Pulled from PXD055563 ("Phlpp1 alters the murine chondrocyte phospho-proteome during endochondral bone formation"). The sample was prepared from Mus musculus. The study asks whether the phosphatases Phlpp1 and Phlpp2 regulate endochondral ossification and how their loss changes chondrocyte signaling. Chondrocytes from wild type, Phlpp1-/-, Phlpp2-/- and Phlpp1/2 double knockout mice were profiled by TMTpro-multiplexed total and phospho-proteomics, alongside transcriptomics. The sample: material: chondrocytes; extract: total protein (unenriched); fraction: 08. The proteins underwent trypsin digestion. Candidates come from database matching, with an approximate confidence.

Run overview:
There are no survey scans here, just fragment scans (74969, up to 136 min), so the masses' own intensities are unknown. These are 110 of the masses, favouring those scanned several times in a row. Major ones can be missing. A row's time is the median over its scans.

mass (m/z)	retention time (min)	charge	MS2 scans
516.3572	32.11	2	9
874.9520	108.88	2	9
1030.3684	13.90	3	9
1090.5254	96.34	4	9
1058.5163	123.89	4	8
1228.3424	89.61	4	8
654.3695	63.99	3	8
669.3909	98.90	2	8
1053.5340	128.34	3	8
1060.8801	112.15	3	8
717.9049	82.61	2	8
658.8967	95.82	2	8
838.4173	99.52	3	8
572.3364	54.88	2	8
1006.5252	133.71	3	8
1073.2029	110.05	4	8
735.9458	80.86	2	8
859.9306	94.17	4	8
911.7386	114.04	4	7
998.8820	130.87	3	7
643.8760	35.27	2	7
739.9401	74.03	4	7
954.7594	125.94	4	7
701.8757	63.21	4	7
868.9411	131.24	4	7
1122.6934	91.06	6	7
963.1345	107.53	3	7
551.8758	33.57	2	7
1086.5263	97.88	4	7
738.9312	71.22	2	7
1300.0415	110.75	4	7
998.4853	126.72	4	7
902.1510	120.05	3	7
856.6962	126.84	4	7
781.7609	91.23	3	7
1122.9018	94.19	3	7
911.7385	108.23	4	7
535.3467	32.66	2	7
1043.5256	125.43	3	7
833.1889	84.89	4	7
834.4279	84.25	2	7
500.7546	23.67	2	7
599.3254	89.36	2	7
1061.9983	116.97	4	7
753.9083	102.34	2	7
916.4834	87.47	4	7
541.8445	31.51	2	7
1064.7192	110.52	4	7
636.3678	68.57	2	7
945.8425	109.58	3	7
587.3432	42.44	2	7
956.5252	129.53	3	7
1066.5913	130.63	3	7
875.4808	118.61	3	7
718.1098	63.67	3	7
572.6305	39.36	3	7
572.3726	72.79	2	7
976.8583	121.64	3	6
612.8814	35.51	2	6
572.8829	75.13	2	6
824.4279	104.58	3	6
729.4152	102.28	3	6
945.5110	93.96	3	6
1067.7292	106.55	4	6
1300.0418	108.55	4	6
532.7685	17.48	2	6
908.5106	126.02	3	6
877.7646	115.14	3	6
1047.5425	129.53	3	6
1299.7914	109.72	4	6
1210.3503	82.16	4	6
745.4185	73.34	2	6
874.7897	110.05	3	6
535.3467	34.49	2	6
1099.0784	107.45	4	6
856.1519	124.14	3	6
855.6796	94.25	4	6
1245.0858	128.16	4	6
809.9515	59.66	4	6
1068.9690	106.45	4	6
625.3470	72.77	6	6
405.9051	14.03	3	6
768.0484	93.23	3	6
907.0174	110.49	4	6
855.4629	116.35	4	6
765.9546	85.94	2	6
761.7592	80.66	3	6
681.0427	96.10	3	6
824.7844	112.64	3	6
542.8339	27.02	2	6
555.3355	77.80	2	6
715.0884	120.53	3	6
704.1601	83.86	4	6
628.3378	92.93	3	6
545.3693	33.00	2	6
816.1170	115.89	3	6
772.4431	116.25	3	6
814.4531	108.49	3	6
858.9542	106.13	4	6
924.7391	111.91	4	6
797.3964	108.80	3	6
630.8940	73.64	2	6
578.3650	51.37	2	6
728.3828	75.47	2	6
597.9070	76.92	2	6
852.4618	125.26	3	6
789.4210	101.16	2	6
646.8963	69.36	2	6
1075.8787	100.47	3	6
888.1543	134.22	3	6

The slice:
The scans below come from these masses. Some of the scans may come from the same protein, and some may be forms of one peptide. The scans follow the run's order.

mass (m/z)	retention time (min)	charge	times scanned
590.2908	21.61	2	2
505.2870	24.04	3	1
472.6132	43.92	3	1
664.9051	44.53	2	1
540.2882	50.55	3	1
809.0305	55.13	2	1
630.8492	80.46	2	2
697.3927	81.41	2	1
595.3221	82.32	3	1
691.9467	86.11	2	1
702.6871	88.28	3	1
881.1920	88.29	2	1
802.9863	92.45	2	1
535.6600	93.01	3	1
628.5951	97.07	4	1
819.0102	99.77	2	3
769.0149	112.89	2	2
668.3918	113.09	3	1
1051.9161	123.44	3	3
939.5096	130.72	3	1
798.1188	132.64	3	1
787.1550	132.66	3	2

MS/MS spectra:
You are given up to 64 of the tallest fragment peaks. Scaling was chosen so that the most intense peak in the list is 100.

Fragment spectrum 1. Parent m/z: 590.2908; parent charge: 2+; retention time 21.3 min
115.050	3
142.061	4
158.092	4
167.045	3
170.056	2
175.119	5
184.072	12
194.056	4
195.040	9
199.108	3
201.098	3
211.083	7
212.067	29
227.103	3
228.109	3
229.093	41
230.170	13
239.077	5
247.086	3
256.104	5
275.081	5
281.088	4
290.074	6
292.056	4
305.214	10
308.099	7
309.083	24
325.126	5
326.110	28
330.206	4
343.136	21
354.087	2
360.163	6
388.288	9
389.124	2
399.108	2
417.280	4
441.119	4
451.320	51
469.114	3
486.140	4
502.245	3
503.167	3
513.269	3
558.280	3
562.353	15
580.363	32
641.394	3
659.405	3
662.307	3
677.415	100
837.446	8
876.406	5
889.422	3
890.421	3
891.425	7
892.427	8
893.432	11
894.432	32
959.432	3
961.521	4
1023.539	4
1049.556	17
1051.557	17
Best hit: NNNC(+57.02)PEK(+304.21) (prob. 99%)
Source protein: Collagen alpha-2(VI) chain (Col6a2, Q02788)
Fragment assignments: y3 677.415; y1 451.320; b2 229.093; y2 580.363; b2-NH3 212.067; b3-NH3 326.110; b3 343.136; y2-H2O 562.353; intact tag 305.214; y4 837.446; b2-H2O 211.083; b3-H2O 325.126; int(NC(+57.02)) 275.081; b4-NH3 486.140; a2 201.098; b4 503.167; int(PE-CO) 199.108; int(PE) 227.103; y3-H2O 659.405; int(NC(+57.02)-CO) 247.086; int(NNC(+57.02)) 389.124

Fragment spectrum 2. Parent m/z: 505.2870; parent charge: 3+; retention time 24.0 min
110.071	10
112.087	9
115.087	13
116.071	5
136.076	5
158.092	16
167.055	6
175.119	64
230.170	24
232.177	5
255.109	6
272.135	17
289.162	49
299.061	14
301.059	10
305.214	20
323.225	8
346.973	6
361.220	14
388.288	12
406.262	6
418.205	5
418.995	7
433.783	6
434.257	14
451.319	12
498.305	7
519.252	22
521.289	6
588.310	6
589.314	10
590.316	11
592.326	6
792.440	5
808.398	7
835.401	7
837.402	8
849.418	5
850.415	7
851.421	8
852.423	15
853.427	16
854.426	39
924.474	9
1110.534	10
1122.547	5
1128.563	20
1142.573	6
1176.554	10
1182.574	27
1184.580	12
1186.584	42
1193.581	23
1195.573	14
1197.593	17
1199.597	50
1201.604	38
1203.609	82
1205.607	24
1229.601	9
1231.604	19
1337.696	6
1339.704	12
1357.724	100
Best hit: (+304.21)-EK(+304.21)ETENR (prob. 99%)
Source protein: Sodium/myo-inositol cotransporter (Slc5a3, Q9JKZ2)
Fragment assignments: y1 175.119; y2 289.162; y4 519.252; intact tag 305.214; y2-NH3 272.135; y1-NH3 158.092; b1 434.257; imm(R-NH3) 112.087; b3 2+ 498.305; a1 406.262; b2 2+ 433.783; y3 418.205

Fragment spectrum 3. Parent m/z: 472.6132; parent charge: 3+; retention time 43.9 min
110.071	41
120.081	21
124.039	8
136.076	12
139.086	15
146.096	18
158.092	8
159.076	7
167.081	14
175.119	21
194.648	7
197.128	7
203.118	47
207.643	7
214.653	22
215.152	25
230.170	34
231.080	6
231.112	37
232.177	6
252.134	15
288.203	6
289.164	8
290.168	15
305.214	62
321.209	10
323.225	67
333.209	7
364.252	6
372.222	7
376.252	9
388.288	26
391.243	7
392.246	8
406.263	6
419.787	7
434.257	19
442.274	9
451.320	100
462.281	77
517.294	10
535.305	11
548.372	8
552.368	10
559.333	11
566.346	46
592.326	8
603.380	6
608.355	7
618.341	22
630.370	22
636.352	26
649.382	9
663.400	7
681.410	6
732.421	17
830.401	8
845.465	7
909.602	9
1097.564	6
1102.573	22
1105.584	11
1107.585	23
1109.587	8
Best hit: (+304.21)-ETTVETK(+304.21) (prob. 98%)
Source protein: Proteoglycan 4 (megakaryocyte stimulating factor, articular superficial zone protein) (Prg4, E0CZ58)
Fragment assignments: y1 451.320; intact tag 305.214; b3 636.352; b3-H2O 618.341; b1 434.257; b2 535.305; y2 552.368; b2-H2O 517.294; a3 608.355; y3-H2O 663.400; y3 681.410; a1 406.263

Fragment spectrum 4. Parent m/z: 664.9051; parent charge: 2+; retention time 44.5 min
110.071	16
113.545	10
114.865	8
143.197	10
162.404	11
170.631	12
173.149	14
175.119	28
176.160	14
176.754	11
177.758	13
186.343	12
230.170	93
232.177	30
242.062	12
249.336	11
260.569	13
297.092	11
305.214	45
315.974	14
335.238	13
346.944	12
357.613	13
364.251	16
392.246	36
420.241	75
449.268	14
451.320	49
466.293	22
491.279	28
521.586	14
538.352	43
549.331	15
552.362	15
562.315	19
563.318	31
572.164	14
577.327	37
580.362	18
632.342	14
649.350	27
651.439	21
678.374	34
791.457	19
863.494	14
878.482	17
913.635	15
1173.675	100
Best hit: (+304.21)-SGQTLSK(+304.21) (prob. 98%)
Source protein: Proteoglycan 4 (megakaryocyte stimulating factor, articular superficial zone protein) (Prg4, E0CZ58)
Fragment assignments: y1 451.320; intact tag 305.214; y2 538.352; b3 577.327; b1 392.246; b4 678.374; y3 651.439; b5 791.457; b6 878.482; a1 364.251; a3 549.331; b2 449.268

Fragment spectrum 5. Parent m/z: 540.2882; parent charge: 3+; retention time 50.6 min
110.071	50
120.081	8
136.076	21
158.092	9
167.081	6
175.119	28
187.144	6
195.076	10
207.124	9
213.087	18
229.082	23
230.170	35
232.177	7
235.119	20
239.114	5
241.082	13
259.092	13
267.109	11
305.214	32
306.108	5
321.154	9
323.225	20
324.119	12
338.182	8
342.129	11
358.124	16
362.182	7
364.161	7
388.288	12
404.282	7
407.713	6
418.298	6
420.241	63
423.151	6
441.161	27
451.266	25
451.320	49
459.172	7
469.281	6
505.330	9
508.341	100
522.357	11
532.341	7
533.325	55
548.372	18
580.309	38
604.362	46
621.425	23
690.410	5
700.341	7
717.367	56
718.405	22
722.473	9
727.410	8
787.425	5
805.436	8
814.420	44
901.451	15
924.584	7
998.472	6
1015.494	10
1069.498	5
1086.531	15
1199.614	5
Best hit: (+304.21)-DIANSPHELYR (prob. 99%)
Source protein: Collagen alpha-2(VI) chain (Col6a2, Q02788)
Fragment assignments: b1 420.241; y5 717.367; b2 533.325; imm(H) 110.071; b3 604.362; y6 814.420; y4 580.309; intact tag 305.214; y1 175.119; y3 451.266; b4 718.405; imm(Y) 136.076; int(PH) 235.119; y9 1086.531; y7 901.451; int(HE) 267.109; y8 1015.494; y1-NH3 158.092; int(PH-CO) 207.124; y2-NH3 321.154; a2 505.330; b5 805.436; y2 338.182; int(PHE) 364.161; y5-NH3 700.341; y8-NH3 998.472; y6 2+ 407.713; b5-H2O 787.425; a4 690.410; y9-NH3 1069.498; int(HE-CO) 239.114; y10 1199.614

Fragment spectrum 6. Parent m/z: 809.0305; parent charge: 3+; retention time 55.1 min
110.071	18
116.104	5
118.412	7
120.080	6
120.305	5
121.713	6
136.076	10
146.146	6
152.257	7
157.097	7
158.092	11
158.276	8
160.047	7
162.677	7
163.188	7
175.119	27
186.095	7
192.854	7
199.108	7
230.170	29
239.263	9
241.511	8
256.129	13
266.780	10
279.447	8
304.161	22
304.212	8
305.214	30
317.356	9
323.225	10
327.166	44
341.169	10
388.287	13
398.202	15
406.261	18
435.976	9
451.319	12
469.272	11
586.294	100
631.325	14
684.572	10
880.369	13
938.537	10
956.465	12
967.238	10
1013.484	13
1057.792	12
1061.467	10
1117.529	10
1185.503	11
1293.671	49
Best hit: (+304.21)-TYGNTDGPETGFSSADTDER isolated at M+1 (prob. 90%)
Source protein: Cyclin-dependent kinase 12 (Cdk12, Q14AX6)
Fragment assignments: intact tag 305.214; y1 175.119; y2 304.161; b1 406.261; y8 880.369; b7 1013.484; b6 956.465; y11 1185.503; y1-NH3 158.092; imm(Y) 136.076; imm(F) 120.080

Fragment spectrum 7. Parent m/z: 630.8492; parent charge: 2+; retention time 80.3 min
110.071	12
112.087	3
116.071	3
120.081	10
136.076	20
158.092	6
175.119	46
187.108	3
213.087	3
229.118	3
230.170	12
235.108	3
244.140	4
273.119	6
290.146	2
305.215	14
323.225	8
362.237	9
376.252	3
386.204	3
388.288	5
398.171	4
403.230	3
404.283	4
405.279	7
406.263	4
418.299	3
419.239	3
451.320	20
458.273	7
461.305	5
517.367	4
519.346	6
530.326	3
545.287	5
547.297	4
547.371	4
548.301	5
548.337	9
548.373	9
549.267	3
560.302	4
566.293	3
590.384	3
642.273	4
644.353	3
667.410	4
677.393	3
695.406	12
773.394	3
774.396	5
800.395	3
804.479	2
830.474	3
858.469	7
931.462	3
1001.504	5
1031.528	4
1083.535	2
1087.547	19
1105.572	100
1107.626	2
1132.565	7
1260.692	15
Best hit: (+304.21)-GVSFYLDR (prob. 99%)
Source protein: SUN domain-containing protein 1 (Sun1, Q9D666)
Fragment assignments: y1 175.119; imm(Y) 136.076; prec 1260.692; intact tag 305.215; b4 695.406; imm(F) 120.081; b3 548.337; b1 362.237; b5 858.469; y1-NH3 158.092; y2-NH3 273.119; b2 461.305; int(SFY) 398.171; a4 667.410; b3-H2O 530.326; y3-NH3 386.204; b4-H2O 677.393; y4 566.293; y3 403.230; y4-NH3 549.267; imm(R-NH3) 112.087; y6 800.395; a5 830.474; y2 290.146

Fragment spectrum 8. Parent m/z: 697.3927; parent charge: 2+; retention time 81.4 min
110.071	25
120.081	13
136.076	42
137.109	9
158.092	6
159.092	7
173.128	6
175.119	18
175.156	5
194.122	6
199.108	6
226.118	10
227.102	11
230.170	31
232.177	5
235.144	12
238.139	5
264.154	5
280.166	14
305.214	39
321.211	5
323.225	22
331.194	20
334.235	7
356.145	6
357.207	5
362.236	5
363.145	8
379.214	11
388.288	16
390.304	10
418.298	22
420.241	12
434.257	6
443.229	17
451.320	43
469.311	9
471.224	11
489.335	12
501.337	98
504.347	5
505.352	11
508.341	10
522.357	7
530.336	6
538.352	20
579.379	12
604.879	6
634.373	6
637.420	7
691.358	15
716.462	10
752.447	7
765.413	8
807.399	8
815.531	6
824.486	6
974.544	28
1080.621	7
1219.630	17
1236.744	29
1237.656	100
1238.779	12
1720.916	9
Best hit: (+304.21)-DITMVAGGLGR (prob. 90%)
Source protein: V-type proton ATPase subunit S1 (Atp6ap1, Q9R1Q9)
Fragment assignments: intact tag 305.214; y10 974.544; y1 175.119; b1 420.241; b4 765.413; b3 634.373; y1-NH3 158.092

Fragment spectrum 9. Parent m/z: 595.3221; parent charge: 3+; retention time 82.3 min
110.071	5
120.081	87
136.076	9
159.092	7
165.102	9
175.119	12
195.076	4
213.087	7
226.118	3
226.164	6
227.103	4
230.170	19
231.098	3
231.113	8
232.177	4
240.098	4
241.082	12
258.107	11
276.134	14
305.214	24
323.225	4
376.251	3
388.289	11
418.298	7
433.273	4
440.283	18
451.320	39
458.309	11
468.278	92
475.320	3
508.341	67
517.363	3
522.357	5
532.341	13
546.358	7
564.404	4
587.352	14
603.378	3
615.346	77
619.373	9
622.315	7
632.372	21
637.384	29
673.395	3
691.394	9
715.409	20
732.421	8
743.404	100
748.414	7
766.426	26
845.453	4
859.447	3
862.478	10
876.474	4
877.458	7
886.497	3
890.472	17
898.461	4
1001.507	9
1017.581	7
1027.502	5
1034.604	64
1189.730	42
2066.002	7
Best hit: (+304.21)-YFQFQEEGK(+304.21) (prob. 99%)
Source protein: Actin-related protein 2/3 complex subunit 2 (Arpc2, Q9CVB6)
Fragment assignments: b3 743.404; b1 468.278; imm(F) 120.081; b2 615.346; y2 508.341; y1 451.320; y3 637.384; y4 766.426; intact tag 305.214; a3 715.409; a1 440.283; b4 890.472; a2 587.352; int(FQ) 276.134; int(QE) 258.107; a4 862.478; imm(Y) 136.076; y3-H2O 619.373; b5-NH3 1001.507; y5-NH3 877.458; y4-H2O 748.414; y1 2+ 226.164; y5-H2O 876.474; int(QE-H2O) 240.098

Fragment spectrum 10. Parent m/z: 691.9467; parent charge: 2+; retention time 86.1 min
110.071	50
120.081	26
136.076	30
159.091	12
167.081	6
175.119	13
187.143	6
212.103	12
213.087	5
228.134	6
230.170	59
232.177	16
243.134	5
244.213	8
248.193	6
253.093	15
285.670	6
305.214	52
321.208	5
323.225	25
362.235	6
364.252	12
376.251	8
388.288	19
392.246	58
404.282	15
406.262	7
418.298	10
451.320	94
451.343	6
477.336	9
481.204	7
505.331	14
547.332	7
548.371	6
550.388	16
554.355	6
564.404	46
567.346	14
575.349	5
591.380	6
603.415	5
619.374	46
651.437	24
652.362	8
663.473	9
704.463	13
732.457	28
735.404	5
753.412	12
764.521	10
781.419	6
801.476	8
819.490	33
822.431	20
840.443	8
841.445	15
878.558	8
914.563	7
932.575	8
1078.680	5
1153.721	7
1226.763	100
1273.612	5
Best hit: (+304.21)-SLNLSLK(+304.21) (prob. 99%)
Source protein: NADH-ubiquinone oxidoreductase chain 5 (Mtnd5, P03921)
Fragment assignments: y1 451.320; b1 392.246; intact tag 305.214; b3 619.374; y2 564.404; b5 819.490; b4 732.457; y3 651.437; b2 505.331; a4 704.463; a1 364.252; y4 764.521; a2 477.336; b5-H2O 801.476; y5 878.558; b6 932.575; b6-H2O 914.563; a3 591.380

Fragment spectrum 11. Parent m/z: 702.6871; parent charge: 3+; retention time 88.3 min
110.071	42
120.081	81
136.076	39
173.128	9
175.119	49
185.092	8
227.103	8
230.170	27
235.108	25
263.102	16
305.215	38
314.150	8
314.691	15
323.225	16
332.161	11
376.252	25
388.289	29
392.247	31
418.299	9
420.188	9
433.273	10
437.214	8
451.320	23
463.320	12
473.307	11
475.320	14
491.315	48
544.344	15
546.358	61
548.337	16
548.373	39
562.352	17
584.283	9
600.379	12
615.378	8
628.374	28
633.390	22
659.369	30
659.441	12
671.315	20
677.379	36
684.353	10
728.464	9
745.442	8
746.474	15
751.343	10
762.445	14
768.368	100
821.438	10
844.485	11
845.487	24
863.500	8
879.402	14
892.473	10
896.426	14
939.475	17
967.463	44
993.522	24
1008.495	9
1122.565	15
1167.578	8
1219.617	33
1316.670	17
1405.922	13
Best hit: EK(+304.21)DFDSLAQPSFFDR (prob. 99%)
Source protein: Collagen alpha-2(VI) chain (Col6a2, Q02788)
Fragment assignments: y6 768.368; imm(F) 120.081; y1 175.119; y8 967.463; intact tag 305.215; b3 677.379; b3-H2O 659.369; y5 671.315; b5 939.475; b2 562.352; b2-H2O 544.344; b7-NH3 1122.565; y7 896.426; y7-NH3 879.402; int(PSF) 332.161; y6-NH3 751.343; y3-NH3 420.188; y4 584.283; b6-H2O 1008.495; y10 1167.578; int(PSF-H2O) 314.150; y3 437.214

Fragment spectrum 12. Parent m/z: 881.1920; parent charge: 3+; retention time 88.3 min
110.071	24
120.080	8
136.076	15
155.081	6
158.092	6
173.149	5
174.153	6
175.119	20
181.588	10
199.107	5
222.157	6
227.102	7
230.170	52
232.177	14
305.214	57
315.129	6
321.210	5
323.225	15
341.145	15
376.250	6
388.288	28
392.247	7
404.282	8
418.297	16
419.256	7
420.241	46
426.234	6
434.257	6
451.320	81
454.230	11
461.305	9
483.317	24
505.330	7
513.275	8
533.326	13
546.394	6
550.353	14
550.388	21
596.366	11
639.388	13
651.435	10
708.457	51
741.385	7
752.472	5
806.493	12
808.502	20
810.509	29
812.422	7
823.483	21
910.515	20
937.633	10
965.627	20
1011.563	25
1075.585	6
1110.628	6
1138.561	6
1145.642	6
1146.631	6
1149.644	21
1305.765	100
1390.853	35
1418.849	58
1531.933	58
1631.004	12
Best hit: (+304.21)-DLK(+304.21)PENILVTSN(+0.98)GTVK(+304.21) (prob. 99%)
Source protein: Cyclin-dependent kinase 4 (Cdk4, P30285)
Fragment assignments: b6 1305.765; y1 451.320; b8 1531.933; b7 1418.849; intact tag 305.214; y4 708.457; b1 420.241; a7 1390.853; y7 1011.563; b3 2+ 483.317; y5 823.483; y2 550.388; b3 965.627; y6 910.515; int(PEN) 341.145; b2 533.326; b9 1631.004; b5 2+ 596.366; int(PENI) 454.230; y3 651.435; a3 937.633; a1 392.247; int(PE) 227.102; a2 505.330; y8 1110.628; int(LK(+304.21)) 546.394; int(PE-CO) 199.107

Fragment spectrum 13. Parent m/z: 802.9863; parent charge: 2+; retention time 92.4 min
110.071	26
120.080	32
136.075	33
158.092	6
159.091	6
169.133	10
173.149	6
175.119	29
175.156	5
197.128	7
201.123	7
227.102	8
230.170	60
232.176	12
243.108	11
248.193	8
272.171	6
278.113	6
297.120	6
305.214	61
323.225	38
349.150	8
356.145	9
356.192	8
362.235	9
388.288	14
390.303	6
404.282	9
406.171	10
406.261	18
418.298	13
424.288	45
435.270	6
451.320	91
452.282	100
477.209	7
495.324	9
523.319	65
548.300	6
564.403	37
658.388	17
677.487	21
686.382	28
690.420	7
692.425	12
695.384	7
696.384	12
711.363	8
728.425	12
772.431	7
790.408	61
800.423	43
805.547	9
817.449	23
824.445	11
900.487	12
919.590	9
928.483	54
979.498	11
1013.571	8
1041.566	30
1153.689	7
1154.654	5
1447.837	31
Best hit: (+304.21)-FAYNQLIK(+304.21) (prob. 99%)
Source protein: Collagen alpha-2(VI) chain (Col6a2, Q02788)
Fragment assignments: b1 452.282; y1 451.320; b2 523.319; intact tag 305.214; b5 928.483; a1 424.288; b4 800.423; y2 564.403; imm(Y) 136.075; imm(F) 120.080; b6 1041.566; b3 686.382; y3 677.487; a3 658.388; a5 900.487; int(NQ) 243.108; int(YNQ) 406.171; y4 805.547; a2 495.324; y5 919.590; a6 1013.571; int(NQL) 356.192; int(AYN) 349.150; y7 1153.689; int(AYNQ) 477.209; a4 772.431; int(YN) 278.113; b7 1154.654

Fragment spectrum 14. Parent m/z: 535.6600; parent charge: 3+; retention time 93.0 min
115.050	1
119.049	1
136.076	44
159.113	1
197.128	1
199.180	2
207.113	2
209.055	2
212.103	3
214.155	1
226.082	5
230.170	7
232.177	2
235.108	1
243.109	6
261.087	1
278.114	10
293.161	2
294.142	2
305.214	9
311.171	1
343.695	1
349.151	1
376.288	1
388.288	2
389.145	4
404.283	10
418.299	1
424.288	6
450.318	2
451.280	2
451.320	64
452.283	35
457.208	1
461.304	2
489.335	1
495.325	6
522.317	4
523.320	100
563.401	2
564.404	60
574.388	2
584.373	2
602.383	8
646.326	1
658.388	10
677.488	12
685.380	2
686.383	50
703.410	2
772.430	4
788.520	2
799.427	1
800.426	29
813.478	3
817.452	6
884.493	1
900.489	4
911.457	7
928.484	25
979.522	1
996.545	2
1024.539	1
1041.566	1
Same neutral mass as scan 13, at another charge. Recurring here: that scan's b2, b3, b4, b5, b6, y1, y2 and y3.
Best hit: (+304.21)-FAYNQLIK(+304.21) (prob. 99%)
Source protein: Collagen alpha-2(VI) chain (Col6a2, Q02788)
Fragment assignments: b2 523.320; y1 451.320; y2 564.404; b3 686.383; imm(Y) 136.076; b1 452.283; b4 800.426; b5 928.484; y3 677.488; int(YN) 278.114; a3 658.388; intact tag 305.214; b5-NH3 911.457; a1 424.288; a2 495.325; int(NQ) 243.109; a5 900.489; a4 772.430; int(AY-CO) 207.113; y4-NH3 788.520; b6-NH3 1024.539; b6 1041.566; int(AYN) 349.151; int(AY) 235.108

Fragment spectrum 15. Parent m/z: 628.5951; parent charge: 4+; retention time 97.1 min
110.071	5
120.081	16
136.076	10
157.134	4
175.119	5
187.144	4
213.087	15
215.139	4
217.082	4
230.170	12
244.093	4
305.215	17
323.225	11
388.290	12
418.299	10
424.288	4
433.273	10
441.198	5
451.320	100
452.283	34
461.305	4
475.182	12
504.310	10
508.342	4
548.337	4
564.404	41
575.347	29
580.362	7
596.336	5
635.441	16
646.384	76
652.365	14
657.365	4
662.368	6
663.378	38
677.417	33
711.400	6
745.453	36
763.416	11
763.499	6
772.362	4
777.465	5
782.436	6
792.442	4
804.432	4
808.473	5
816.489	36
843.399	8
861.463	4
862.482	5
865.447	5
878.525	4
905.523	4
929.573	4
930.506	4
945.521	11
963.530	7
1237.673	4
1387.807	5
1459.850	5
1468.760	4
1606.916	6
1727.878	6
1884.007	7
Best hit: (+304.21)-QAAAVALTDEPDFDGAALK(+304.21) (prob. 99%)
Source protein: Something about silencing protein 10 (Utp3, Q9JI13)
Fragment assignments: y1 451.320; b4 646.384; y2 564.404; b6 816.489; b5 745.453; b3 575.347; intact tag 305.215; imm(F) 120.081; y3 635.441; int(PD) 213.087; int(PDFD) 475.182; b1 433.273; b2 504.310; y5 763.499; b7 929.573; y6 878.525; int(TD) 217.082; y9 1237.673; int(LT) 215.139; b12-H2O 1468.760; int(LT-CO) 187.144; int(DGA) 244.093

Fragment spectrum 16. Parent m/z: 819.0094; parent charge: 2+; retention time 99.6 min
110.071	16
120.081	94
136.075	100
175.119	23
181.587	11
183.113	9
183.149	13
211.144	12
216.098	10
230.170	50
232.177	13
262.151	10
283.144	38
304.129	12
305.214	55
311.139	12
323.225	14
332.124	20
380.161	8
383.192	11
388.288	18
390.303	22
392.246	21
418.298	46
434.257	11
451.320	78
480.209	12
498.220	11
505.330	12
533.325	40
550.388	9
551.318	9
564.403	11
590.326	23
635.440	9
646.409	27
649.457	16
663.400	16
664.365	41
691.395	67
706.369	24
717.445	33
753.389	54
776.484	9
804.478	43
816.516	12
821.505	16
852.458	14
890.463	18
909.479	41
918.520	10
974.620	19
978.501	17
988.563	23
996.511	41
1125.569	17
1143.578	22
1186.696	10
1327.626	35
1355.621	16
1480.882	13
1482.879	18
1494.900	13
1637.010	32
Best hit: (+304.21)-IDLAVGDVVK(+304.21) (prob. 99%)
Source protein: Fermitin family homolog 3 (Fermt3, Q8K1B8)
Fragment assignments: y1 451.320; intact tag 305.214; b1 418.298; y5-NH3 804.478; b2 533.325; b4 717.445; prec 1637.010; b3 646.409; b7 988.563; a1 390.303; y3 649.457; y5 821.505; a2 505.330; b5 816.516; b9 1186.696; y2 550.388

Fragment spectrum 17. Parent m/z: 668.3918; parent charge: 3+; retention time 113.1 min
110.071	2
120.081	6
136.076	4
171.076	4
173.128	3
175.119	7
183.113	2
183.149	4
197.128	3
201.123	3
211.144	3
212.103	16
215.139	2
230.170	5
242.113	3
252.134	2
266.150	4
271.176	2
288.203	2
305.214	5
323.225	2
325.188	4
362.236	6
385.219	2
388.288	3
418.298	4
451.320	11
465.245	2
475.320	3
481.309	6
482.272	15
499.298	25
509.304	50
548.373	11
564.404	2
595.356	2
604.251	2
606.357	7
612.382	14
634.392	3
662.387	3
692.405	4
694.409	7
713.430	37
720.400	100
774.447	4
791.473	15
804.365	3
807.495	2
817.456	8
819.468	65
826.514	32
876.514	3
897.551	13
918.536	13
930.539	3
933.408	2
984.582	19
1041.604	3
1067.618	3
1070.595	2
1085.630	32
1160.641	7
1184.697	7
Best hit: (+304.21)-GFPNVVTSAITLPNIR (prob. 99%)
Source protein: Proteoglycan 4 (megakaryocyte stimulating factor, articular superficial zone protein) (Prg4, E0CZ58)
Fragment assignments: b4 720.400; b5 819.468; b2 509.304; y6 713.430; y10 1085.630; y7 826.514; y4 499.298; y9 984.582; int(PN) 212.103; y4-NH3 482.272; a5 791.473; y5 612.382; y8 897.551; b6 918.536; b3 606.357; y1 175.119; y11 1184.697; a2 481.309; imm(F) 120.081; b1 362.236; intact tag 305.214; int(LPN) 325.188; a4 692.405; int(LP-CO) 183.149; prec-H2O 3+ 662.387; int(LP) 211.144; int(VT) 201.123; int(VT-CO) 173.128; y10-H2O 1067.618; int(IT-H2O) 197.128; y3-NH3 385.219; y5-NH3 595.356; int(IT) 215.139; y2-NH3 271.176; int(VT-H2O) 183.113; y2 288.203

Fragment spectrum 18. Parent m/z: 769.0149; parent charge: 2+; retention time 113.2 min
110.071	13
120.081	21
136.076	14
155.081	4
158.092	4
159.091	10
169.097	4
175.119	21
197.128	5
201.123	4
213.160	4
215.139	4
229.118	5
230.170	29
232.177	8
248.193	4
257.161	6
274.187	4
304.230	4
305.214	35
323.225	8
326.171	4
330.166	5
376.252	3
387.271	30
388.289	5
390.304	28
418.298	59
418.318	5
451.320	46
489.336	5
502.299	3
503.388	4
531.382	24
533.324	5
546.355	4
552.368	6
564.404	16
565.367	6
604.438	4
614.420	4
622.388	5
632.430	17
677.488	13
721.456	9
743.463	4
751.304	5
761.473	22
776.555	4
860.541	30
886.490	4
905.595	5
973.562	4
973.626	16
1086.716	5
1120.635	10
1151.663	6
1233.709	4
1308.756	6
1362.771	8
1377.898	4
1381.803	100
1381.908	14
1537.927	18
Best hit: (+304.21)-LLTEVILK(+304.21) (prob. 99%)
Source protein: Phenylalanine--tRNA ligase alpha subunit (Farsa, Q8C0C7)
Fragment assignments: b1 418.298; y1 451.320; intact tag 305.214; b5 860.541; a1 390.304; b2 531.382; b4 761.473; b3 632.430; y2 564.404; b6 973.626; y3 677.488; y5 905.595; b7 1086.716; int(TEV) 330.166; y4 776.555; b4-H2O 743.463; b3-H2O 614.420; a3 604.438; a2 503.388
Probable co-eluting peptide: (+304.21)-IFGVTTLDIVR/2 at m/z 769.47, with y1 175.119; y2 274.187; y3 387.271; y4 502.299; b2 565.367; b3 622.388; b4 721.456; y9 973.562; y10 1120.635; b8 1151.663

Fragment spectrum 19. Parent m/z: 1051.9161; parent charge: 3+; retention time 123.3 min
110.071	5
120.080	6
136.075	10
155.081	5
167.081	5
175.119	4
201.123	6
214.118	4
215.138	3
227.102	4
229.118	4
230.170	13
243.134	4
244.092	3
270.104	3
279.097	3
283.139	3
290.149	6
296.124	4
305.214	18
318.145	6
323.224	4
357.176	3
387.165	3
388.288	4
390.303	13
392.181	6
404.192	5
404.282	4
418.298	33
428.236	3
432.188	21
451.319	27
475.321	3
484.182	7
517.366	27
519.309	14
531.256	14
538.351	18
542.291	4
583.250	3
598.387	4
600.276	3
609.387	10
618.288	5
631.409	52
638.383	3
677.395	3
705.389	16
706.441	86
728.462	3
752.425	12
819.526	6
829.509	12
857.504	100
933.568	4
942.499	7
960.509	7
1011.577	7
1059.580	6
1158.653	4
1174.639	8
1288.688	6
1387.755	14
Best hit: (+304.21)-LVNPEPGYNVSLLYDLENLPASK(+304.21) (prob. 99%)
Source protein: Actin-related protein 2/3 complex subunit 2 (Arpc2, Q9CVB6)
Fragment assignments: b5 857.504; y4 706.441; b3 631.409; b1 418.298; b2 517.366; y1 451.319; int(PGYN) 432.188; y2 538.351; intact tag 305.214; int(PGYNV) 531.256; b10 1387.755; a1 390.303; a5 829.509; imm(Y) 136.075; y3 609.387; b8 1174.639; b7 1011.577; b9 1288.688; int(SL) 201.123; int(LYD) 392.181; y5 819.526; int(PGY) 318.145; int(PG) 155.081; int(PGYNVS) 618.288; int(DL) 229.118; y6 933.568; int(VN) 214.118; int(LE) 243.134; int(PE) 227.102; int(EN) 244.092; int(YD) 279.097; int(LEN) 357.176; int(LE-CO) 215.138; b4 728.462

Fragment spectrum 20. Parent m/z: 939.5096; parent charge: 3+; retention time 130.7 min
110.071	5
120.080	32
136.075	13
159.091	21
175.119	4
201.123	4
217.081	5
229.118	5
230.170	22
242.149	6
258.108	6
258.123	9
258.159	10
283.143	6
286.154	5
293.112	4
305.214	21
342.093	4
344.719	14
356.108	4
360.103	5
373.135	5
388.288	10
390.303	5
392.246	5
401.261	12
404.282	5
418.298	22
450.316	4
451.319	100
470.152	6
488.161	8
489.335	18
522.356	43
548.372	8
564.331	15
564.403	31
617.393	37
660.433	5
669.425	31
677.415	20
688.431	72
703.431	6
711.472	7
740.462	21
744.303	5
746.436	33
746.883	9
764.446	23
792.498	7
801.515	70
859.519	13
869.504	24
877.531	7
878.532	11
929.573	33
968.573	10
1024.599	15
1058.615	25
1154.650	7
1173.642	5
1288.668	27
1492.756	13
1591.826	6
Best hit: (+304.21)-LAQALQEDDFGVAWVEAFAK(+304.21) (prob. 99%)
Source protein: Something about silencing protein 10 (Utp3, Q9JI13)
Fragment assignments: y1 451.319; b4 688.431; b5 801.515; y2 522.356; b3 617.393; b6 929.573; imm(F) 120.080; y3 669.425; b9 1288.668; b7 1058.615; y5 869.504; b1 418.298; imm(W) 159.091; intact tag 305.214; y4 740.462; b2 489.335; b11 1492.756; y6 968.573; int(WV-CO) 258.159; int(AW) 258.123; int(QEDD) 488.161; y7 1154.650; int(LQ) 242.149; int(QE) 258.108; b12 1591.826; a1 390.303; b8 1173.642; a4 660.433; int(VE) 229.118; int(EDD) 360.103; int(WV) 286.154; int(QED) 373.135; int(EDD-H2O) 342.093; int(VE-CO) 201.123

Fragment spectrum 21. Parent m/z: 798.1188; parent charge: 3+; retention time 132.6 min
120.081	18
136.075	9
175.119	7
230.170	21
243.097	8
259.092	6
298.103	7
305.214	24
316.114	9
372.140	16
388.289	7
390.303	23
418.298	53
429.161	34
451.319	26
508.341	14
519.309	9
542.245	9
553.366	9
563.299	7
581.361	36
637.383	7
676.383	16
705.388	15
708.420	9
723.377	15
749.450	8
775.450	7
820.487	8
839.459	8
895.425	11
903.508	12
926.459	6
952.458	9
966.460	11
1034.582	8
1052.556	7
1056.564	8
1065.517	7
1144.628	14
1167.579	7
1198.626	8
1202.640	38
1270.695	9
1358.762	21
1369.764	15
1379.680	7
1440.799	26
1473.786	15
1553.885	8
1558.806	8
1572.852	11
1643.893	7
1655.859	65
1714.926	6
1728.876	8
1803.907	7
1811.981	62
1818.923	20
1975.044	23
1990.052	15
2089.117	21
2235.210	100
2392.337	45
Best hit: (+304.21)-LYPAAVDTIVAIMAEGK(+304.21) with a sodium ion in place of a proton (+21.982 Da) (unlocalised) (prob. 90%)
Source protein: Malignant T-cell-amplified sequence 1 (Mcts1, Q9DB27)
Fragment assignments: y15 1811.981; b1 418.298; prec 2392.337; b2 581.361; y1 451.319; b11 1440.799; intact tag 305.214; a1 390.303; y16 1975.044; b10 1369.764; y11 1473.786; y2 508.341; y12 1572.852; imm(Y) 136.075; b9 1270.695; y4 708.420; a2 553.366; b4 749.450; b5 820.487; b7 1056.564; y5 839.459; b12 1553.885; y13 1643.893; y3 637.383; y14 1714.926

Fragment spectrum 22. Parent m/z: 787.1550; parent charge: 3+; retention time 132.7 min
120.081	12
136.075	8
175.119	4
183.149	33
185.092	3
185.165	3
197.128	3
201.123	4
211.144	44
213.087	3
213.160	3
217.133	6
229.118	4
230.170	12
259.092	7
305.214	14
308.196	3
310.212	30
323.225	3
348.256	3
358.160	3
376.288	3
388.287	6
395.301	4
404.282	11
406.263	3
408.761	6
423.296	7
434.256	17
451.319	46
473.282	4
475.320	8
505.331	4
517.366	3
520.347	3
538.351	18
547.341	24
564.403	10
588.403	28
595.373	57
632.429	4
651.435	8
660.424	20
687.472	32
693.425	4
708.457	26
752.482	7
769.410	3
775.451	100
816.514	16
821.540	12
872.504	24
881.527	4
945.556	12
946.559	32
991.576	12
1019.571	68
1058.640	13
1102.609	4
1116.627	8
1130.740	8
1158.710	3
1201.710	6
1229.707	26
Best hit: (+304.21)-ELIDPFPIPLVIIGSK(+304.21) (prob. 99%)
Source protein: Cytoplasmic dynein 2 light intermediate chain 1 (Dync2li1, Q8K0T2)
Fragment assignments: b4 775.451; b6 1019.571; y3 595.373; y1 451.319; int(PI) 211.144; int(PI-CO) 183.149; int(PLV) 310.212; b8 1229.707; y4 708.457; b2 547.341; b5 872.504; b3 660.424; y2 538.351; b1 434.256; intact tag 305.214; y5 821.540; a6 991.576; imm(F) 120.081; b7 1116.627; y8 1130.740; int(IPLV) 423.296; a8 1201.710; int(ID) 229.118; a3 632.429; int(ID-CO) 201.123; int(DP-CO) 185.092; int(LV) 213.160; int(PIPLV) 520.347; int(DP) 213.087; a1 406.263; int(LV-CO) 185.165; int(PIP) 308.196
Probable co-eluting peptide: (+304.21)-VAIVEELVVGYETSLK(+304.21)/3 at m/z 786.47, with b2 475.320; y2 564.403; b3 588.403; y3 651.435; b4 687.472; y4 752.482; b5 816.514; y5 881.527; b6 945.556; b7 1058.640

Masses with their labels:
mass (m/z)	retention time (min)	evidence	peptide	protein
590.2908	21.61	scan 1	NNNC(+57.02)PEK(+304.21)	Col6a2
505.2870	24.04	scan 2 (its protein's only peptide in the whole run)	(+304.21)-EK(+304.21)ETENR	Slc5a3 (rests on one peptide)
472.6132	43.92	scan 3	(+304.21)-ETTVETK(+304.21)	Prg4
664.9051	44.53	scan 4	(+304.21)-SGQTLSK(+304.21)	Prg4
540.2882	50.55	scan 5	(+304.21)-DIANSPHELYR	Col6a2
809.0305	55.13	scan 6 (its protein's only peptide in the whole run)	(+304.21)-TYGNTDGPETGFSSADTDER isolated at M+1	Cdk12 (rests on one peptide)
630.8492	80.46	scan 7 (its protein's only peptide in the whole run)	(+304.21)-GVSFYLDR	Sun1 (rests on one peptide)
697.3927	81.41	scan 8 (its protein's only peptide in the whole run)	(+304.21)-DITMVAGGLGR	Atp6ap1 (rests on one peptide)
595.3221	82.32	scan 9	(+304.21)-YFQFQEEGK(+304.21)	Arpc2
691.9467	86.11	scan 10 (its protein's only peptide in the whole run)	(+304.21)-SLNLSLK(+304.21)	Mtnd5 (rests on one peptide)
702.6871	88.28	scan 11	EK(+304.21)DFDSLAQPSFFDR	Col6a2
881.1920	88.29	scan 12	(+304.21)-DLK(+304.21)PENILVTSN(+0.98)GTVK(+304.21)	Cdk4
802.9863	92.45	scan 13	(+304.21)-FAYNQLIK(+304.21)	Col6a2
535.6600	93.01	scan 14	(+304.21)-FAYNQLIK(+304.21)	Col6a2
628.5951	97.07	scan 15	(+304.21)-QAAAVALTDEPDFDGAALK(+304.21)	Utp3
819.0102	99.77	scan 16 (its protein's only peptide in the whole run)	(+304.21)-IDLAVGDVVK(+304.21)	Fermt3 (rests on one peptide)
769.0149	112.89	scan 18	(+304.21)-LLTEVILK(+304.21)	Farsa
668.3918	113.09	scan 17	(+304.21)-GFPNVVTSAITLPNIR	Prg4
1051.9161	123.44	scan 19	(+304.21)-LVNPEPGYNVSLLYDLENLPASK(+304.21)	Arpc2
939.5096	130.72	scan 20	(+304.21)-LAQALQEDDFGVAWVEAFAK(+304.21)	Utp3
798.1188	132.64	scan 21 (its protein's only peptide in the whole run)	(+304.21)-LYPAAVDTIVAIMAEGK(+304.21) plus a sodium ion in place of a proton (+21.982 Da), site not determined	Mcts1 (rests on one peptide)
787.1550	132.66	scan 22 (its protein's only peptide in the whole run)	(+304.21)-ELIDPFPIPLVIIGSK(+304.21)	Dync2li1 (rests on one peptide)

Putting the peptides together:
- Scans 1, 5, 11, 13 and 14: 4 peptides of Collagen alpha-2(VI) chain (Col6a2, Q02788). These scans cover residues 49-55, 218-228, 724-731 and 1014-1028 of its 1034 residues.
- Scans 3, 4 and 17: 3 peptides of Proteoglycan 4 (megakaryocyte stimulating factor, articular superficial zone protein) (Prg4, E0CZ58). These scans cover residues 278-284, 1162-1177 and 1209-1215 of its 1221 residues.
- Scans 9 and 19: 2 peptides of Actin-related protein 2/3 complex subunit 2 (Arpc2, Q9CVB6). These scans cover residues 84-106 and 128-136 of its 300 residues.
- Scans 15 and 20: 2 peptides of Something about silencing protein 10 (Utp3, Q9JI13). These scans cover residues 168-187 and 349-367 of its 469 residues.